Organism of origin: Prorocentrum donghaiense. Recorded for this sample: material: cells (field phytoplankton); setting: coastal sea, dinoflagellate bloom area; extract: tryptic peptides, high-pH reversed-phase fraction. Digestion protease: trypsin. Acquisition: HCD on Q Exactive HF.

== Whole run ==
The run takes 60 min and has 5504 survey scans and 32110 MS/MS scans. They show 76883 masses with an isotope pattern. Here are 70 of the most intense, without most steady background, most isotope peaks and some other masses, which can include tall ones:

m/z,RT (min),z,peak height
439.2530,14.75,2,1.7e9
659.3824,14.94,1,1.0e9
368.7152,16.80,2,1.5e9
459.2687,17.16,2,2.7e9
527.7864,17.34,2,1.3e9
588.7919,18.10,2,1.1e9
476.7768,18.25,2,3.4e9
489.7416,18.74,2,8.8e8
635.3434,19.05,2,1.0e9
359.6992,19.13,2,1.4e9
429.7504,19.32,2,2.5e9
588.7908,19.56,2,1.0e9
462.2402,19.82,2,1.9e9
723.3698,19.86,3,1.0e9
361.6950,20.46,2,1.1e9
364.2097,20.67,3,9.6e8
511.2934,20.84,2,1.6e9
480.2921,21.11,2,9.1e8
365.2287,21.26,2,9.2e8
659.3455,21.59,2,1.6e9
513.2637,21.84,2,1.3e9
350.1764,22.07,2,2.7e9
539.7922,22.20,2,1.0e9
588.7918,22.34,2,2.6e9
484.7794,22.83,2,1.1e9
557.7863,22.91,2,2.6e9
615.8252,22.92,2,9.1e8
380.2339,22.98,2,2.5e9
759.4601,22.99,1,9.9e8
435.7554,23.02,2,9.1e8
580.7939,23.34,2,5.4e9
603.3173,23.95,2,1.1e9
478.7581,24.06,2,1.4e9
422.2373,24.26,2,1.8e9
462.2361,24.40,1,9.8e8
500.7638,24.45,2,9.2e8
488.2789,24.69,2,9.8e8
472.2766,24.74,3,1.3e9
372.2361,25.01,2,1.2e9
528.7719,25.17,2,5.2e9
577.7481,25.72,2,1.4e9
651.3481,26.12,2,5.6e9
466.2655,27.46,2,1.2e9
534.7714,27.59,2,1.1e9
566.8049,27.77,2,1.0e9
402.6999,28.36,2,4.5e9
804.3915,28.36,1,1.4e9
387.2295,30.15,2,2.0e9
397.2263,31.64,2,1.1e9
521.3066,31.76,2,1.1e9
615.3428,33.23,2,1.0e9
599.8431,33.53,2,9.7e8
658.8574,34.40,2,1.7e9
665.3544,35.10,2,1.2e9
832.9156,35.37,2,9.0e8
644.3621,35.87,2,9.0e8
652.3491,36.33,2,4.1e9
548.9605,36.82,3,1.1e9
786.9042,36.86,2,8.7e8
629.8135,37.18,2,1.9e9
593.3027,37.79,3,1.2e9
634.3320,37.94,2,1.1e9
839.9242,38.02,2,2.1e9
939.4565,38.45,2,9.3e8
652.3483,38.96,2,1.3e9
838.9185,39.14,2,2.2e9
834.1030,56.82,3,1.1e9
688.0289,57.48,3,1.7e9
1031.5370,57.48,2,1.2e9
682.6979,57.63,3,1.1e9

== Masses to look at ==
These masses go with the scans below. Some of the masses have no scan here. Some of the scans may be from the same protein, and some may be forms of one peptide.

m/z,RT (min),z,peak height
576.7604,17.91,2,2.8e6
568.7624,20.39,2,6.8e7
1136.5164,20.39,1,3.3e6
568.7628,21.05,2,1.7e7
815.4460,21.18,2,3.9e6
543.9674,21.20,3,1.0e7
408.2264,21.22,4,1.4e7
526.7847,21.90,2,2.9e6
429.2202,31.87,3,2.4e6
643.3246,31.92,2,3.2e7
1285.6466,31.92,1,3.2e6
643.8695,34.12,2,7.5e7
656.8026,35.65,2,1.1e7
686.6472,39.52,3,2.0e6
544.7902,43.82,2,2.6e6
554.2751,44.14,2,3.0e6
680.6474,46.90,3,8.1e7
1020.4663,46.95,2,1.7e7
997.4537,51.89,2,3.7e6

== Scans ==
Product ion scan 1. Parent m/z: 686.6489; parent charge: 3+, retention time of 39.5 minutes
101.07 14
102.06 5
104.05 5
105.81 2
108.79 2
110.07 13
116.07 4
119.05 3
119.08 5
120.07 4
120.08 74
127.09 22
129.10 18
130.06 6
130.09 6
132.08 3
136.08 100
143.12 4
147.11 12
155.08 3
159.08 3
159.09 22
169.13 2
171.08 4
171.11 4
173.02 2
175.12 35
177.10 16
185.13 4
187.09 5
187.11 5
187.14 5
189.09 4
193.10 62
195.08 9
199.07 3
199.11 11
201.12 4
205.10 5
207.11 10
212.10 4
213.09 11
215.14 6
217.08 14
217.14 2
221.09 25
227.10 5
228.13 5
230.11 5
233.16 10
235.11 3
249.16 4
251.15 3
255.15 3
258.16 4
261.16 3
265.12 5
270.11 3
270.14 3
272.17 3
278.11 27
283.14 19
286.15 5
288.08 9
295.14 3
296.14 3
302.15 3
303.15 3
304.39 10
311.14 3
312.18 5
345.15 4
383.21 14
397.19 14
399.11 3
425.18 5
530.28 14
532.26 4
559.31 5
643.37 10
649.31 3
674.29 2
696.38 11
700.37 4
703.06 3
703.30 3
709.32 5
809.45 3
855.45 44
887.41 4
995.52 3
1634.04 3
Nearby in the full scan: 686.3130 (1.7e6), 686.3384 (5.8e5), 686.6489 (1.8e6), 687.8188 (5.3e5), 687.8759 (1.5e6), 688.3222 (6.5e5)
Possible identities:
1. GYGFITQDDGM(ox)PDLFAHR selected as M+2	confident
From: CSD domain-containing protein (PCOR1329_LOCUS60737, A0ABN9VSF6, Prorocentrum cordatum)
Peak labels: 175.12 [y1], 312.18 [y2], 383.21 [y3], 530.28 [y4], 643.37 [y5], 855.45 [y7], 709.32 [y12^2], 221.09 [b2], 278.11 [b3], 425.18 [b4], 193.10 [a2], 397.19 [a4], 177.10 [internal-GF-CO], 187.14 [internal-IT-CO], 205.10 [internal-GF], 212.10 [internal-TQ-H2O], 213.09 [internal-PD], 215.14 [internal-IT], 230.11 [internal-TQ], 233.16 [internal-FI-CO], 261.16 [internal-FI], 288.08 [internal-DDG], 101.07 [Imm-Q], 104.05 [Imm-M], 110.07 [Imm-H], 120.08 [Imm-F], 136.08 [Imm-Y]

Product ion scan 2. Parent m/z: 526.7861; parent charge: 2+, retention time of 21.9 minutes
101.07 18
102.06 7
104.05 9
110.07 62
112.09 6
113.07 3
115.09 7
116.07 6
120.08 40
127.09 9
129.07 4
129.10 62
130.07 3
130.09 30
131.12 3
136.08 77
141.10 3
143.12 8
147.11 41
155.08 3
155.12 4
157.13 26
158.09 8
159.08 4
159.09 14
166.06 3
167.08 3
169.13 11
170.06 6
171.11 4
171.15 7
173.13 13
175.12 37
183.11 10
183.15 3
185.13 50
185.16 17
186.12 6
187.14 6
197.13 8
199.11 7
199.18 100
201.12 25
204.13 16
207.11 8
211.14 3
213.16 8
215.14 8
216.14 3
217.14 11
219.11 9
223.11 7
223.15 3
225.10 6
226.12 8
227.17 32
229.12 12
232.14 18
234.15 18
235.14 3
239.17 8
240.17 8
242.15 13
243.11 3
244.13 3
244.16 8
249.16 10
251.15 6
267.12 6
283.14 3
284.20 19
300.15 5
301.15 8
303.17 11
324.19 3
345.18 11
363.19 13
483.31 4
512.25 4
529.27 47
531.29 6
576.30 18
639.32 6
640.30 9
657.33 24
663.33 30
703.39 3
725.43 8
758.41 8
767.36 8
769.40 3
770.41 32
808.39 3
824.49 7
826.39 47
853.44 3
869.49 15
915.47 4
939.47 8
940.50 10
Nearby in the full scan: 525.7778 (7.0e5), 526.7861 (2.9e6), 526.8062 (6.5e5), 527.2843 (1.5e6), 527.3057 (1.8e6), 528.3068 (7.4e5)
Possible identities:
1. LLYSGGVESK	probable
From: BTB domain-containing protein (PCOR1329_LOCUS77199, A0ABN9XMN6, Prorocentrum cordatum)
Peak labels: 147.11 [y1], 234.15 [y2], 363.19 [y3], 576.30 [y6], 663.33 [y7], 826.39 [y8], 939.47 [y9], 227.17 [b2], 129.10 [y1-H2O], 130.09 [y1-NH3], 216.14 [y2-H2O], 345.18 [y3-H2O], 808.39 [y8-H2O], 199.18 [a2], 301.15 [internal-SGGV], 102.06 [Imm-E], 136.08 [Imm-Y]

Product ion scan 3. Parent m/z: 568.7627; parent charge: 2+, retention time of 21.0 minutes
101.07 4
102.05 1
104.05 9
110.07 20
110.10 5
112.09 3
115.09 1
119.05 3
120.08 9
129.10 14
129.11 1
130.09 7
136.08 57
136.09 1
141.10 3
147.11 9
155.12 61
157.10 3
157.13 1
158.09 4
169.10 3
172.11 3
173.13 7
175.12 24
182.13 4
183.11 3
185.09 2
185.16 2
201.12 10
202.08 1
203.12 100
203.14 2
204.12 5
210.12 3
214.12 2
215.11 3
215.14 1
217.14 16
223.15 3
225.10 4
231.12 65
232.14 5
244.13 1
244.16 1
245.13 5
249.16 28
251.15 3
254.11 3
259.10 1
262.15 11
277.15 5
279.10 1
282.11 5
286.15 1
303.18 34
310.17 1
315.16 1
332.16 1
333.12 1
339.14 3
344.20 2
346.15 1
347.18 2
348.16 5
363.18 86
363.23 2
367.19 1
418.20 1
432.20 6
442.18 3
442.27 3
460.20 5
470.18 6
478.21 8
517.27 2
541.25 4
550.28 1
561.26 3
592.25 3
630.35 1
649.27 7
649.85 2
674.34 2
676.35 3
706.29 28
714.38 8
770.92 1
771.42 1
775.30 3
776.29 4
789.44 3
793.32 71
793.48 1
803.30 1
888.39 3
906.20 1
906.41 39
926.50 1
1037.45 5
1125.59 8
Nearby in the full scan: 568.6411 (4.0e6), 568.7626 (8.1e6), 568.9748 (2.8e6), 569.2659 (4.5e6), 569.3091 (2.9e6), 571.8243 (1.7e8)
Possible identities:
1. VMISGGNN(deam)MGR	confident
From: 40S ribosomal protein S4 (PCOR1329_LOCUS21485, A0ABN9RRE6, Prorocentrum cordatum)
Peak labels: 175.12 [y1], 232.14 [y2], 363.18 [y3], 478.21 [y4], 592.25 [y5], 649.27 [y6], 706.29 [y7], 793.32 [y8], 906.41 [y9], 1037.45 [y10], 231.12 [b2], 344.20 [b3], 158.09 [y1-NH3], 215.11 [y2-NH3], 346.15 [y3-NH3], 460.20 [y4-H2O], 203.12 [a2], 173.13 [internal-IS-CO], 183.11 [internal-IS-H2O], 201.12 [internal-IS], 202.08 [internal-SGG], 217.14 [internal-MI-CO], 245.13 [internal-MI], 315.16 [internal-ISGG], 332.16 [internal-MIS], 104.05 [Imm-M], 112.09 [Imm-R-NH3], 129.11 [Imm-R]

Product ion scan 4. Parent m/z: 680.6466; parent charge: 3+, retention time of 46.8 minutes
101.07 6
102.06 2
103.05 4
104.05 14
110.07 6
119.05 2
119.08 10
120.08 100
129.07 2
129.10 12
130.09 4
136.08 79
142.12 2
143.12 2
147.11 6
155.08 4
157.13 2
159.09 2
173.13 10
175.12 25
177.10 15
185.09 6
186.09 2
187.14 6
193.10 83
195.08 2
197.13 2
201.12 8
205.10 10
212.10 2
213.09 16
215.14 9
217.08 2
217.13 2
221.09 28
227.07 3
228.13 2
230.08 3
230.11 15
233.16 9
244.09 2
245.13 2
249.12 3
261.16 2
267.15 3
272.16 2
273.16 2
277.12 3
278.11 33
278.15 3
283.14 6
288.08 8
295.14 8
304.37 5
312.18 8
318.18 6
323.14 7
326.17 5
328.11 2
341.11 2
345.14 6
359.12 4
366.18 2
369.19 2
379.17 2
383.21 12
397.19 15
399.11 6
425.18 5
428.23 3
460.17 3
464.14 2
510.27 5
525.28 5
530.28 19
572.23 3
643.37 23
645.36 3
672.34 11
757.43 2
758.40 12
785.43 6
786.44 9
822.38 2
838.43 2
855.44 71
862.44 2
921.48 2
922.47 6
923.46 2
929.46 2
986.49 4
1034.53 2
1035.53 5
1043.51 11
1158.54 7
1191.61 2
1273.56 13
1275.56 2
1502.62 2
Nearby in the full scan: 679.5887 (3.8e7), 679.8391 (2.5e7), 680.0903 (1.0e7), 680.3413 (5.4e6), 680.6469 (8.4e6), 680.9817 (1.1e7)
Possible identities:
1. GYGFITQDDGMPDLFAHR	confident
From: CSD domain-containing protein (PCOR1329_LOCUS60737, A0ABN9VSF6, Prorocentrum cordatum)
Peak labels: 175.12 [y1], 312.18 [y2], 383.21 [y3], 530.28 [y4], 643.37 [y5], 758.40 [y6], 855.44 [y7], 428.23 [y7^2], 986.49 [y8], 1043.51 [y9], 1158.54 [y10], 1273.56 [y11], 221.09 [b2], 278.11 [b3], 425.18 [b4], 366.18 [y3-NH3], 838.43 [y7-NH3], 193.10 [a2], 397.19 [a4], 177.10 [internal-GF-CO], 185.09 [internal-PD-CO], 187.14 [internal-IT-CO], 197.13 [internal-IT-H2O], 205.10 [internal-GF], 212.10 [internal-TQ-H2O], 213.09 [internal-PD], 215.14 [internal-IT], 230.11 [internal-TQ], 233.16 [internal-FI-CO], 244.09 [internal-QD], 261.16 [internal-FI], 288.08 [internal-DDG], 318.18 [internal-GFI], 326.17 [internal-PDL], 345.14 [internal-TQD], 359.12 [internal-QDD], 460.17 [internal-TQDD], 101.07 [Imm-Q], 104.05 [Imm-M], 110.07 [Imm-H], 120.08 [Imm-F], 136.08 [Imm-Y]

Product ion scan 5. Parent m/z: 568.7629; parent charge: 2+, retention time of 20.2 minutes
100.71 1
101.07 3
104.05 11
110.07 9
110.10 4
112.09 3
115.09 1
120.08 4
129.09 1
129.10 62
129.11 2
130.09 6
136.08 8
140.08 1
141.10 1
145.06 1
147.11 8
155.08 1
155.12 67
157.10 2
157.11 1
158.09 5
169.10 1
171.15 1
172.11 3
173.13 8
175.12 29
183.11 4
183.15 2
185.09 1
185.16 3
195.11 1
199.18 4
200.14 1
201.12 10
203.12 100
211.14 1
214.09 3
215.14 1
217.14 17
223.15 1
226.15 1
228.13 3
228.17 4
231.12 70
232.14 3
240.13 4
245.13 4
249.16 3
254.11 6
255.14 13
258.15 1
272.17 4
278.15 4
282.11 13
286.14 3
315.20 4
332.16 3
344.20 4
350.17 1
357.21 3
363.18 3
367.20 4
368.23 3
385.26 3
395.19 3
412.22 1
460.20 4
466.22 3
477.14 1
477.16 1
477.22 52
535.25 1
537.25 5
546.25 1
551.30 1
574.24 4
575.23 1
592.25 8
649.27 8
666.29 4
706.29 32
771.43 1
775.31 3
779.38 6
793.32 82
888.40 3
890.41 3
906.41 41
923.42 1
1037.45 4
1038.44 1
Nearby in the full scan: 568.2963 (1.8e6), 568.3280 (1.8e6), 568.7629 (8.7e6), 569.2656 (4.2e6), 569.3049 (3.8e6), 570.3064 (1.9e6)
The same precursor as scan 3. A modification may sit on another residue here, which would move the fragments between the two sites. The peaks in common include scan 3's y2, y3, y5, y6, y7, y8, y9 and y10.
Possible identities:
1. VMISGGN(deam)NMGR	confident
From: 40S ribosomal protein S4 (PCOR1329_LOCUS21485, A0ABN9RRE6, Prorocentrum cordatum)
Peak labels: 175.12 [y1], 232.14 [y2], 363.18 [y3], 477.22 [y4], 592.25 [y5], 649.27 [y6], 706.29 [y7], 793.32 [y8], 906.41 [y9], 1037.45 [y10], 231.12 [b2], 344.20 [b3], 157.11 [y1-H2O], 158.09 [y1-NH3], 460.20 [y4-NH3], 775.31 [y8-H2O], 888.40 [y9-H2O], 203.12 [a2], 145.06 [internal-SG], 173.13 [internal-IS-CO], 183.11 [internal-IS-H2O], 201.12 [internal-IS], 217.14 [internal-MI-CO], 240.13 [internal-ISG-H2O], 245.13 [internal-MI], 258.15 [internal-ISG], 332.16 [internal-MIS], 104.05 [Imm-M], 112.09 [Imm-R-NH3]

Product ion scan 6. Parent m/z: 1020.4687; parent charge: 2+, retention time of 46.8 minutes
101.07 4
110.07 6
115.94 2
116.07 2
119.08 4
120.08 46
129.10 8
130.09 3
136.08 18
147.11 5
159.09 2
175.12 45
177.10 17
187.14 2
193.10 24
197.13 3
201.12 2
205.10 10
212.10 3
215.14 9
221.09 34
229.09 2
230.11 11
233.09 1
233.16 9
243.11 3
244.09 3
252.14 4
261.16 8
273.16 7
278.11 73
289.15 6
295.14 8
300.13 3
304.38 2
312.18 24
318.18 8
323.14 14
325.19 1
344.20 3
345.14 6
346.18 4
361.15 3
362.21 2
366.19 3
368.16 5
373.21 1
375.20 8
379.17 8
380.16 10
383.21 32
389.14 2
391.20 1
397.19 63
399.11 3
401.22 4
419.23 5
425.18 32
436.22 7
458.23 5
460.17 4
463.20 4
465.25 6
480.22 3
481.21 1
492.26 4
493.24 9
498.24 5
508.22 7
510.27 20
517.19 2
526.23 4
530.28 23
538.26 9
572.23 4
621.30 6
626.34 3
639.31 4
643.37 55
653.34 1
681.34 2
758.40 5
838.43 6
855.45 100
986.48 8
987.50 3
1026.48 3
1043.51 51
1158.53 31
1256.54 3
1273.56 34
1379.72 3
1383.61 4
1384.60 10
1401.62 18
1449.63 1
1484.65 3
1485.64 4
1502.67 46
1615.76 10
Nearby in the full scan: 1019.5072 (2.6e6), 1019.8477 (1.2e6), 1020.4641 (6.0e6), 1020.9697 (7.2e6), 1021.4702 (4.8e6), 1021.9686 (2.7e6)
Same neutral mass as scan 4, in a different charge state and at about the same time. The peaks in common include that scan's y4, y5, y6, y7, y8, y9, y10 and y11.
Possible identities:
1. GYGFITQDDGMPDLFAHR	confident
From: CSD domain-containing protein (PCOR1329_LOCUS60737, A0ABN9VSF6, Prorocentrum cordatum)
Peak labels: 175.12 [y1], 312.18 [y2], 383.21 [y3], 530.28 [y4], 643.37 [y5], 758.40 [y6], 855.45 [y7], 986.48 [y8], 1043.51 [y9], 1158.53 [y10], 1273.56 [y11], 1401.62 [y12], 1502.67 [y13], 1615.76 [y14], 221.09 [b2], 278.11 [b3], 425.18 [b4], 538.26 [b5], 639.31 [b6], 366.19 [y3-NH3], 626.34 [y5-NH3], 1026.48 [y9-NH3], 1256.54 [y11-NH3], 1383.61 [y12-H2O], 1384.60 [y12-NH3], 1484.65 [y13-H2O], 1485.64 [y13-NH3], 621.30 [b6-H2O], 193.10 [a2], 397.19 [a4], 510.27 [a5], 177.10 [internal-GF-CO], 187.14 [internal-IT-CO], 197.13 [internal-IT-H2O], 205.10 [internal-GF], 212.10 [internal-TQ-H2O], 215.14 [internal-IT], 230.11 [internal-TQ], 233.16 [internal-FI-CO], 244.09 [internal-QD], 261.16 [internal-FI], 318.18 [internal-GFI], 344.20 [internal-FIT-H2O], 345.14 [internal-TQD], 362.21 [internal-FIT], 368.16 [internal-YGF], 419.23 [internal-GFIT], 460.17 [internal-TQDD], 101.07 [Imm-Q], 110.07 [Imm-H], 120.08 [Imm-F], 136.08 [Imm-Y]

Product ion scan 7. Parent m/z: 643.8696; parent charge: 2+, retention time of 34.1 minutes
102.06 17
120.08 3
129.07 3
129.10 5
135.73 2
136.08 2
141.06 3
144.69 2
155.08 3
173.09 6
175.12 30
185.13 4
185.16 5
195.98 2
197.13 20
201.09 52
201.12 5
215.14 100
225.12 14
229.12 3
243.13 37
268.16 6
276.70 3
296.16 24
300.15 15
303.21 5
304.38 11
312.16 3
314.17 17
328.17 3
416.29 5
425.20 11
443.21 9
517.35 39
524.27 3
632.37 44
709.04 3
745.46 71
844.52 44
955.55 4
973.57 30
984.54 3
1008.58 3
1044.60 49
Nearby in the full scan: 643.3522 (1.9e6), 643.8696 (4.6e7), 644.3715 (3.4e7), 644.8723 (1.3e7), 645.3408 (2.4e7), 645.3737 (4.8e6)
Possible identities:
1. ELAEVIDTLKR	likely
Peak labels: 175.12 [y1], 303.21 [y2], 416.29 [y3], 517.35 [y4], 632.37 [y5], 745.46 [y6], 844.52 [y7], 973.57 [y8], 1044.60 [y9], 243.13 [b2], 314.17 [b3], 443.21 [b4], 955.55 [y8-H2O], 225.12 [b2-H2O], 296.16 [b3-H2O], 425.20 [b4-H2O], 524.27 [b5-H2O], 102.06 [a1], 215.14 [a2], 173.09 [internal-AE-CO], 185.13 [internal-LA], 201.09 [internal-AE], 201.12 [internal-EV-CO], 229.12 [internal-EV], 300.15 [internal-AEV]

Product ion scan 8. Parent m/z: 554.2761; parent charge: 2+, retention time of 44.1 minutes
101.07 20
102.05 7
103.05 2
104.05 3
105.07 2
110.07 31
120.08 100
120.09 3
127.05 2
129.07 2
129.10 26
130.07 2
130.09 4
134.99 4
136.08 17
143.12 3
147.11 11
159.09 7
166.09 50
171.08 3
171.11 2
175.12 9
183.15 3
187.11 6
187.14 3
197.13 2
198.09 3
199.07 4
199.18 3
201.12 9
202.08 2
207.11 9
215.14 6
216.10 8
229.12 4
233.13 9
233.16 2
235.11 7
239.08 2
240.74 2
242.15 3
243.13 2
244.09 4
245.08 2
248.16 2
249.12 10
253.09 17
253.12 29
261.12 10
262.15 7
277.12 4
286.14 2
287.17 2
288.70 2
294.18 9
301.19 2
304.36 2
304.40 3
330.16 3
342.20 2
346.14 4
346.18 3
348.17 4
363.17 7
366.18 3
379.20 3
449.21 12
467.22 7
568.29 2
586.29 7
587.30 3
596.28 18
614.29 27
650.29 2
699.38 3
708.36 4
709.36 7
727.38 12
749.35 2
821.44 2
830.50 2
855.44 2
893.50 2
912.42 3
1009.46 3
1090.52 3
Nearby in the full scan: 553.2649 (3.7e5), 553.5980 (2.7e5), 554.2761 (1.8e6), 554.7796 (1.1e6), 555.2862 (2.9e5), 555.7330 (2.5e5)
Possible identities:
1. HDLTFIQSF	confident
From: Uncharacterized protein (PCOR1329_LOCUS84074, A0ABN9YE40, Prorocentrum cordatum)
Peak labels: 166.09 [y1], 253.12 [y2], 253.09 [b2], 366.18 [b3], 467.22 [b4], 614.29 [b5], 727.38 [b6], 855.44 [b7], 235.11 [y2-H2O], 363.17 [y3-H2O], 348.17 [b3-H2O], 449.21 [b4-H2O], 596.28 [b5-H2O], 586.29 [a5], 699.38 [a6], 187.14 [internal-LT-CO], 197.13 [internal-LT-H2O], 198.09 [internal-QS-H2O], 201.12 [internal-DL-CO], 215.14 [internal-LT], 216.10 [internal-QS], 229.12 [internal-DL], 242.15 [internal-IQ], 249.12 [internal-TF], 330.16 [internal-DLT], 101.07 [Imm-Q], 110.07 [Imm-H], 120.08 [Imm-F]

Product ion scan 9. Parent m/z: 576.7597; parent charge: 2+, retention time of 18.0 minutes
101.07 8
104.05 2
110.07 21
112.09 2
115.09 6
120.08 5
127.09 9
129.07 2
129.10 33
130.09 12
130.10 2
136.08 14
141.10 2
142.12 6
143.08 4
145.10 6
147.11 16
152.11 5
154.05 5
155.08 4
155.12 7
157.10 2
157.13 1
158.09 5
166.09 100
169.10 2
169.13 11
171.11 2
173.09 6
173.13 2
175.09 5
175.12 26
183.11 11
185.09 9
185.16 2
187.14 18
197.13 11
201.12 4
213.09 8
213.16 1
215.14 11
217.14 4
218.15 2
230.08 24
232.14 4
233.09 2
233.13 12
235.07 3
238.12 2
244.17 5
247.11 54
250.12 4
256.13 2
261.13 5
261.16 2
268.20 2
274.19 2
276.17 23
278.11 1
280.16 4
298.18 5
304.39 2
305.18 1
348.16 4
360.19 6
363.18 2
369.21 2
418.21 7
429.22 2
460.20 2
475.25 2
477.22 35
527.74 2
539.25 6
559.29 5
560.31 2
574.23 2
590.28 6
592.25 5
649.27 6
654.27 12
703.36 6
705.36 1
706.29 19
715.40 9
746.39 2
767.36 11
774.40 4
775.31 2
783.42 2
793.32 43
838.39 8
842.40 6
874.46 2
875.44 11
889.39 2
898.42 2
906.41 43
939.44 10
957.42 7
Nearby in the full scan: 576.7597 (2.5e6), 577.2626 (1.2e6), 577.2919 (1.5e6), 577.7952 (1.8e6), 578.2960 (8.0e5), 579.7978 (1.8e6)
Against scan 5, this peptide measures about 15.99 Da heavier. The peaks in common include that scan's y2, y3, y4, y5, y6, y7, y8 and y9. Moved by the same mass: that scan's b2 to 247.11, b3 to 360.19.
Possible identities:
1. VM(ox)ISGGN(deam)NMGR	confident
From: 40S ribosomal protein S4 (PCOR1329_LOCUS21485, A0ABN9RRE6, Prorocentrum cordatum)
Peak labels: 175.12 [y1], 232.14 [y2], 363.18 [y3], 477.22 [y4], 592.25 [y5], 649.27 [y6], 706.29 [y7], 793.32 [y8], 906.41 [y9], 247.11 [b2], 360.19 [b3], 158.09 [y1-NH3], 460.20 [y4-NH3], 775.31 [y8-H2O], 889.39 [y9-NH3], 183.11 [b2-CH4SO], 429.22 [b4-H2O], 104.05 [Imm-M], 112.09 [Imm-R-NH3]

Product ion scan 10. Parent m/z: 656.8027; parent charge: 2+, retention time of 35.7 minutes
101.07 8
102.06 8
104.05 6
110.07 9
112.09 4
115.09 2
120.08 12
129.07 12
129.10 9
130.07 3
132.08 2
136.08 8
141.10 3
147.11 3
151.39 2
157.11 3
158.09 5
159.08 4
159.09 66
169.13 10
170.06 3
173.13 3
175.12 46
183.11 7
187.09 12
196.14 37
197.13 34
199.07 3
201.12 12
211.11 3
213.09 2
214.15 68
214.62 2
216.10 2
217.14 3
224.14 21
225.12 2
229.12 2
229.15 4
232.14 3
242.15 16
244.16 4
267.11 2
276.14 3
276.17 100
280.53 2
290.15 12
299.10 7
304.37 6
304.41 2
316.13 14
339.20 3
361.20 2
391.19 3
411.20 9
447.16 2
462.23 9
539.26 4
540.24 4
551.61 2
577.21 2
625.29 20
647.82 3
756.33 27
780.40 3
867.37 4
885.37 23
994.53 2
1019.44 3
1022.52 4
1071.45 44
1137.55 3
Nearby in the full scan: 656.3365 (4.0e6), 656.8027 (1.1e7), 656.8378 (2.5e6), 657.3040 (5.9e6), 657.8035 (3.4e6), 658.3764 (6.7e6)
Possible identities:
1. QIWEMYADTR	confident
From: Uncharacterized protein (PCOR1329_LOCUS84074, A0ABN9YE40, Prorocentrum cordatum)
Peak labels: 175.12 [y1], 276.17 [y2], 391.19 [y3], 462.23 [y4], 625.29 [y5], 756.33 [y6], 885.37 [y7], 1071.45 [y8], 242.15 [b2], 157.11 [y1-H2O], 158.09 [y1-NH3], 867.37 [y7-H2O], 224.14 [b2-H2O], 225.12 [b2-NH3], 411.20 [b3-NH3], 539.26 [b4-H2O], 540.24 [b4-NH3], 101.07 [a1], 214.15 [a2], 316.13 [internal-WE], 102.06 [Imm-E], 104.05 [Imm-M], 112.09 [Imm-R-NH3], 136.08 [Imm-Y], 159.09 [Imm-W]

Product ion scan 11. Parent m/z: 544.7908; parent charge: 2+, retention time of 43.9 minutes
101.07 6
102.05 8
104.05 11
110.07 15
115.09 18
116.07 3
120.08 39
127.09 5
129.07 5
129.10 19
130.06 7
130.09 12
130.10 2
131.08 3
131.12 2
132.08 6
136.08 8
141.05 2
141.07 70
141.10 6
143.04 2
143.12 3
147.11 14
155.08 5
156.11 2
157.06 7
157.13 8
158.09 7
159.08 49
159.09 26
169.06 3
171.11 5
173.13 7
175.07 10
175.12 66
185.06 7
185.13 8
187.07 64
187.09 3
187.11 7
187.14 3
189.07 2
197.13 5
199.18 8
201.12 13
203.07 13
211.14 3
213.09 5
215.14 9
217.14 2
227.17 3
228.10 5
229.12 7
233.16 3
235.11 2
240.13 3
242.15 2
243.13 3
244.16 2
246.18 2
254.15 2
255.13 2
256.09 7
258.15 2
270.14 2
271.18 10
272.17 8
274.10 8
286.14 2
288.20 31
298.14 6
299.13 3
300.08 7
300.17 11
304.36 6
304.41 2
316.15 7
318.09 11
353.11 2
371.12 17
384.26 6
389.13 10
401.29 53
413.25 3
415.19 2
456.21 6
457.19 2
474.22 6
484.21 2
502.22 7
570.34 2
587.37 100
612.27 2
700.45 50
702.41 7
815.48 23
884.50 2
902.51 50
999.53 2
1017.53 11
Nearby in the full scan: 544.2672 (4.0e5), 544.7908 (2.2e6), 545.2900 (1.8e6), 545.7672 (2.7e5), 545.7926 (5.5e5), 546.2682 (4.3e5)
Possible identities:
1. ADSDLWLLR	confident
From: Cytochrome c domain-containing protein (PCOR1329_LOCUS84822, A0ABN9YD43, Prorocentrum cordatum)
Peak labels: 175.12 [y1], 288.20 [y2], 401.29 [y3], 587.37 [y4], 700.45 [y5], 815.48 [y6], 902.51 [y7], 1017.53 [y8], 187.07 [b2], 274.10 [b3], 389.13 [b4], 158.09 [y1-NH3], 271.18 [y2-NH3], 384.26 [y3-NH3], 570.34 [y4-NH3], 884.50 [y7-H2O], 999.53 [y8-H2O], 169.06 [b2-H2O], 256.09 [b3-H2O], 371.12 [b4-H2O], 159.08 [a2], 175.07 [internal-DS-CO], 185.06 [internal-DS-H2O], 199.18 [internal-LL-CO], 201.12 [internal-DL-CO], 203.07 [internal-DS], 227.17 [internal-LL], 229.12 [internal-DL], 272.17 [internal-LW-CO], 298.14 [internal-SDL-H2O], 300.08 [internal-DSD-H2O], 300.17 [internal-LW], 316.15 [internal-SDL], 318.09 [internal-DSD], 413.25 [internal-LWL], 415.19 [internal-DLW], 159.09 [Imm-W]

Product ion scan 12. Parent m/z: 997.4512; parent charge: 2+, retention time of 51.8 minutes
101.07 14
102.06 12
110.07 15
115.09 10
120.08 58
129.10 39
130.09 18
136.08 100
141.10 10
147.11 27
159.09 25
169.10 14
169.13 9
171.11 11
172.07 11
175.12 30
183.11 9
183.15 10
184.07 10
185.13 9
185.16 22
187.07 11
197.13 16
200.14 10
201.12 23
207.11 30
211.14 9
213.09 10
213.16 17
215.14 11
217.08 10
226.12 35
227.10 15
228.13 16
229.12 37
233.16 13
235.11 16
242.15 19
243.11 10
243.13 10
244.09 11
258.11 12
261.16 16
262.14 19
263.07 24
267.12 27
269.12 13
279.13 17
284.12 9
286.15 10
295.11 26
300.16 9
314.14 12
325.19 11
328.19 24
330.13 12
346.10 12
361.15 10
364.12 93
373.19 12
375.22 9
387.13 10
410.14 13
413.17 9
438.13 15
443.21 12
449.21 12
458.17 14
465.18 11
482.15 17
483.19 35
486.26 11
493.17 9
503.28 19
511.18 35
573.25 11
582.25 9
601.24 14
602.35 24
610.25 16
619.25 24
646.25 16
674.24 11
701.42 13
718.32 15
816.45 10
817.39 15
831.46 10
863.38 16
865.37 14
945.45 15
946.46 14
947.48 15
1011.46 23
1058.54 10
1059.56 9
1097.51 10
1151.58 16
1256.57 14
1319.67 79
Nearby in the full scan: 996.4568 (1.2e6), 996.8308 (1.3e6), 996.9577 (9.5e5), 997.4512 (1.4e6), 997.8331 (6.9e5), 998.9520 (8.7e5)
Possible identities:
1. TDM(ox)FYPAGFMDVVQIDK selected as M+1	probable
From: 40S ribosomal protein S4 (PCOR1329_LOCUS21485, A0ABN9RRE6, Prorocentrum cordatum)
Peak labels: 147.11 [y1], 262.14 [y2], 375.22 [y3], 503.28 [y4], 602.35 [y5], 701.42 [y6], 816.45 [y7], 947.48 [y8], 1151.58 [y10], 1319.67 [y12], 217.08 [b2], 364.12 [b3], 511.18 [b4], 674.24 [b5], 129.10 [y1-H2O], 130.09 [y1-NH3], 486.26 [y4-NH3], 346.10 [b3-H2O], 493.17 [b4-H2O], 610.25 [b5-CH4SO], 483.19 [a4], 646.25 [a5], 226.12 [internal-PAG], 373.19 [internal-PAGF], 410.14 [internal-DM(ox)F], 619.25 [internal-PAGFMD], 101.07 [Imm-Q], 120.08 [Imm-F], 136.08 [Imm-Y]

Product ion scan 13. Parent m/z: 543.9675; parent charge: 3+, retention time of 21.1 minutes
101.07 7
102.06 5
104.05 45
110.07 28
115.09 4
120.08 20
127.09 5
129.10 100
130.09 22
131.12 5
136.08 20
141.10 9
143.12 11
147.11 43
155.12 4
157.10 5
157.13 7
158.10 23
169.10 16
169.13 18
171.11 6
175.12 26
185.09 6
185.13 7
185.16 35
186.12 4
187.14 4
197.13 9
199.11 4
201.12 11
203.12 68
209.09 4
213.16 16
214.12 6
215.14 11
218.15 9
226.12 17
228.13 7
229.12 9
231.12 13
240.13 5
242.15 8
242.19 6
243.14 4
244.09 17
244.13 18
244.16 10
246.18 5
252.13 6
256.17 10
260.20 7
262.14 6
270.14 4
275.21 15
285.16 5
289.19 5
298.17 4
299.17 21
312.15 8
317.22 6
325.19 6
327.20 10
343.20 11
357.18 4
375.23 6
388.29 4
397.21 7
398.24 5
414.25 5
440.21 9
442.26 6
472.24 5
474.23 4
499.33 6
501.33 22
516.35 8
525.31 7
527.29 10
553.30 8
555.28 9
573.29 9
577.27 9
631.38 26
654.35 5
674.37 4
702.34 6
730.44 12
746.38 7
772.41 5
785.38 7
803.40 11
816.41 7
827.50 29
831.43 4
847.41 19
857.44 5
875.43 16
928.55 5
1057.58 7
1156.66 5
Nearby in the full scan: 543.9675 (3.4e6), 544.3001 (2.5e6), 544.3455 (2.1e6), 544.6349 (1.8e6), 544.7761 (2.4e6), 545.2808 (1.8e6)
Possible identities:
1. MVDKVETPVDQIKK	confident
From: Protein kinase domain-containing protein (PCOR1329_LOCUS32700, A0ABN9SUM2, Prorocentrum cordatum)
Peak labels: 147.11 [y1], 275.21 [y2], 388.29 [y3], 516.35 [y4], 631.38 [y5], 730.44 [y6], 827.50 [y7], 414.25 [y7^2], 928.55 [y8], 1057.58 [y9], 1156.66 [y10], 231.12 [b2], 474.23 [b4], 702.34 [b6], 803.40 [b7], 129.10 [y1-H2O], 130.09 [y1-NH3], 499.33 [y4-NH3], 785.38 [b7-H2O], 203.12 [a2], 298.17 [internal-TPV], 312.15 [internal-PVD], 343.20 [internal-VDK], 357.18 [internal-DQI], 442.26 [internal-VDKV], 472.24 [internal-DKVE], 553.30 [internal-PVDQI], 101.07 [Imm-Q], 102.06 [Imm-E], 104.05 [Imm-M]

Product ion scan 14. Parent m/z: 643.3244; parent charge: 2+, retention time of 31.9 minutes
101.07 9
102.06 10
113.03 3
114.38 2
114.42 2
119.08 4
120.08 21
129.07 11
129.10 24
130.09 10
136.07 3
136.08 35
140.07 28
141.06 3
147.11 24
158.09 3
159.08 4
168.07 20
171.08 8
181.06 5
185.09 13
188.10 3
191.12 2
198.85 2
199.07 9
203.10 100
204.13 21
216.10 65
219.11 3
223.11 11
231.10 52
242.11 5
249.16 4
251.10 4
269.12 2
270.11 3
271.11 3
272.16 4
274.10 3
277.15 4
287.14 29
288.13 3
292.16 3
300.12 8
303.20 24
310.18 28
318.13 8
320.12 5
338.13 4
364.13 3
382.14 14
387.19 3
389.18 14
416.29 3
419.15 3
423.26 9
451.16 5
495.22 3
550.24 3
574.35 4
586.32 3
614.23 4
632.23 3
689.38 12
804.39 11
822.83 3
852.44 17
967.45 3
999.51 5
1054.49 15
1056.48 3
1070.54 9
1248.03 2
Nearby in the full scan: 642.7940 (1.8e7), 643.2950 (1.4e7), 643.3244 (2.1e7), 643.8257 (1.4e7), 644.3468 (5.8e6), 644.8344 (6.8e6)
Possible identities:
1. TNAFYDSAIVGK	confident
From: Clathrin heavy chain (PCOR1329_LOCUS2501, A0ABN9PJC1, Prorocentrum cordatum)
Peak labels: 147.11 [y1], 204.13 [y2], 303.20 [y3], 416.29 [y4], 574.35 [y6], 689.38 [y7], 852.44 [y8], 999.51 [y9], 1070.54 [y10], 216.10 [b2], 287.14 [b3], 129.10 [y1-H2O], 130.09 [y1-NH3], 199.07 [b2-NH3], 269.12 [b3-H2O], 270.11 [b3-NH3], 188.10 [a2], 272.16 [internal-SAI], 274.10 [internal-DSA], 387.19 [internal-DSAI], 120.08 [Imm-F], 136.08 [Imm-Y]

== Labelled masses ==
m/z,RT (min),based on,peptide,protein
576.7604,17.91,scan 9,VM(ox)ISGGN(deam)NMGR,40S ribosomal protein S4 (A0ABN9RRE6)
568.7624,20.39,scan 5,VMISGGN(deam)NMGR,40S ribosomal protein S4 (A0ABN9RRE6)
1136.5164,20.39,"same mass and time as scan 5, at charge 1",VMISGGN(deam)NMGR,40S ribosomal protein S4 (A0ABN9RRE6)
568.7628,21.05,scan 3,VMISGGNN(deam)MGR,40S ribosomal protein S4 (A0ABN9RRE6)
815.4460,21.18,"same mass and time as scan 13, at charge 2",MVDKVETPVDQIKK,Protein kinase domain-containing protein (A0ABN9SUM2)
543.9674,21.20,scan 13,MVDKVETPVDQIKK,Protein kinase domain-containing protein (A0ABN9SUM2)
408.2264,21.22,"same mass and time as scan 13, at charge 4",MVDKVETPVDQIKK,Protein kinase domain-containing protein (A0ABN9SUM2)
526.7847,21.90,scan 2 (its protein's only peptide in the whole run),LLYSGGVESK,BTB domain-containing protein (A0ABN9XMN6) (rests on one peptide)
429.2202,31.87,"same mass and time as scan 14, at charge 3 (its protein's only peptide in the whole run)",TNAFYDSAIVGK,Clathrin heavy chain (A0ABN9PJC1) (rests on one peptide)
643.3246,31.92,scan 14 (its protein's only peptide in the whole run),TNAFYDSAIVGK,Clathrin heavy chain (A0ABN9PJC1) (rests on one peptide)
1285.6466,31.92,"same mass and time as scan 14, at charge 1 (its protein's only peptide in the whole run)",TNAFYDSAIVGK,Clathrin heavy chain (A0ABN9PJC1) (rests on one peptide)
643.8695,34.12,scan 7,ELAEVIDTLKR (uncertain),-
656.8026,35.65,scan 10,QIWEMYADTR,Uncharacterized protein (A0ABN9YE40)
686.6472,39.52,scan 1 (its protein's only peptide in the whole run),GYGFITQDDGM(ox)PDLFAHR selected as M+2,CSD domain-containing protein (A0ABN9VSF6) (rests on one peptide)
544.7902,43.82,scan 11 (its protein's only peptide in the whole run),ADSDLWLLR,Cytochrome c domain-containing protein (A0ABN9YD43) (rests on one peptide)
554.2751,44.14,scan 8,HDLTFIQSF,Uncharacterized protein (A0ABN9YE40)
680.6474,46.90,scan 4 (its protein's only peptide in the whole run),GYGFITQDDGMPDLFAHR,CSD domain-containing protein (A0ABN9VSF6) (rests on one peptide)
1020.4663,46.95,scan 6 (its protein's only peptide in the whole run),GYGFITQDDGMPDLFAHR,CSD domain-containing protein (A0ABN9VSF6) (rests on one peptide)
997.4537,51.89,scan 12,TDM(ox)FYPAGFMDVVQIDK selected as M+1,40S ribosomal protein S4 (A0ABN9RRE6)

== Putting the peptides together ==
- Scans 3, 5, 9 and 12: 2 peptides of 40S ribosomal protein S4 (PCOR1329_LOCUS21485, A0ABN9RRE6, Prorocentrum cordatum). These scans cover residues 78-94 and 181-191 of its 258 residues.
- Scans 8 and 10: 2 peptides of Uncharacterized protein (PCOR1329_LOCUS84074, A0ABN9YE40, Prorocentrum cordatum). These scans cover residues 36-44 and 78-87 of its 161 residues.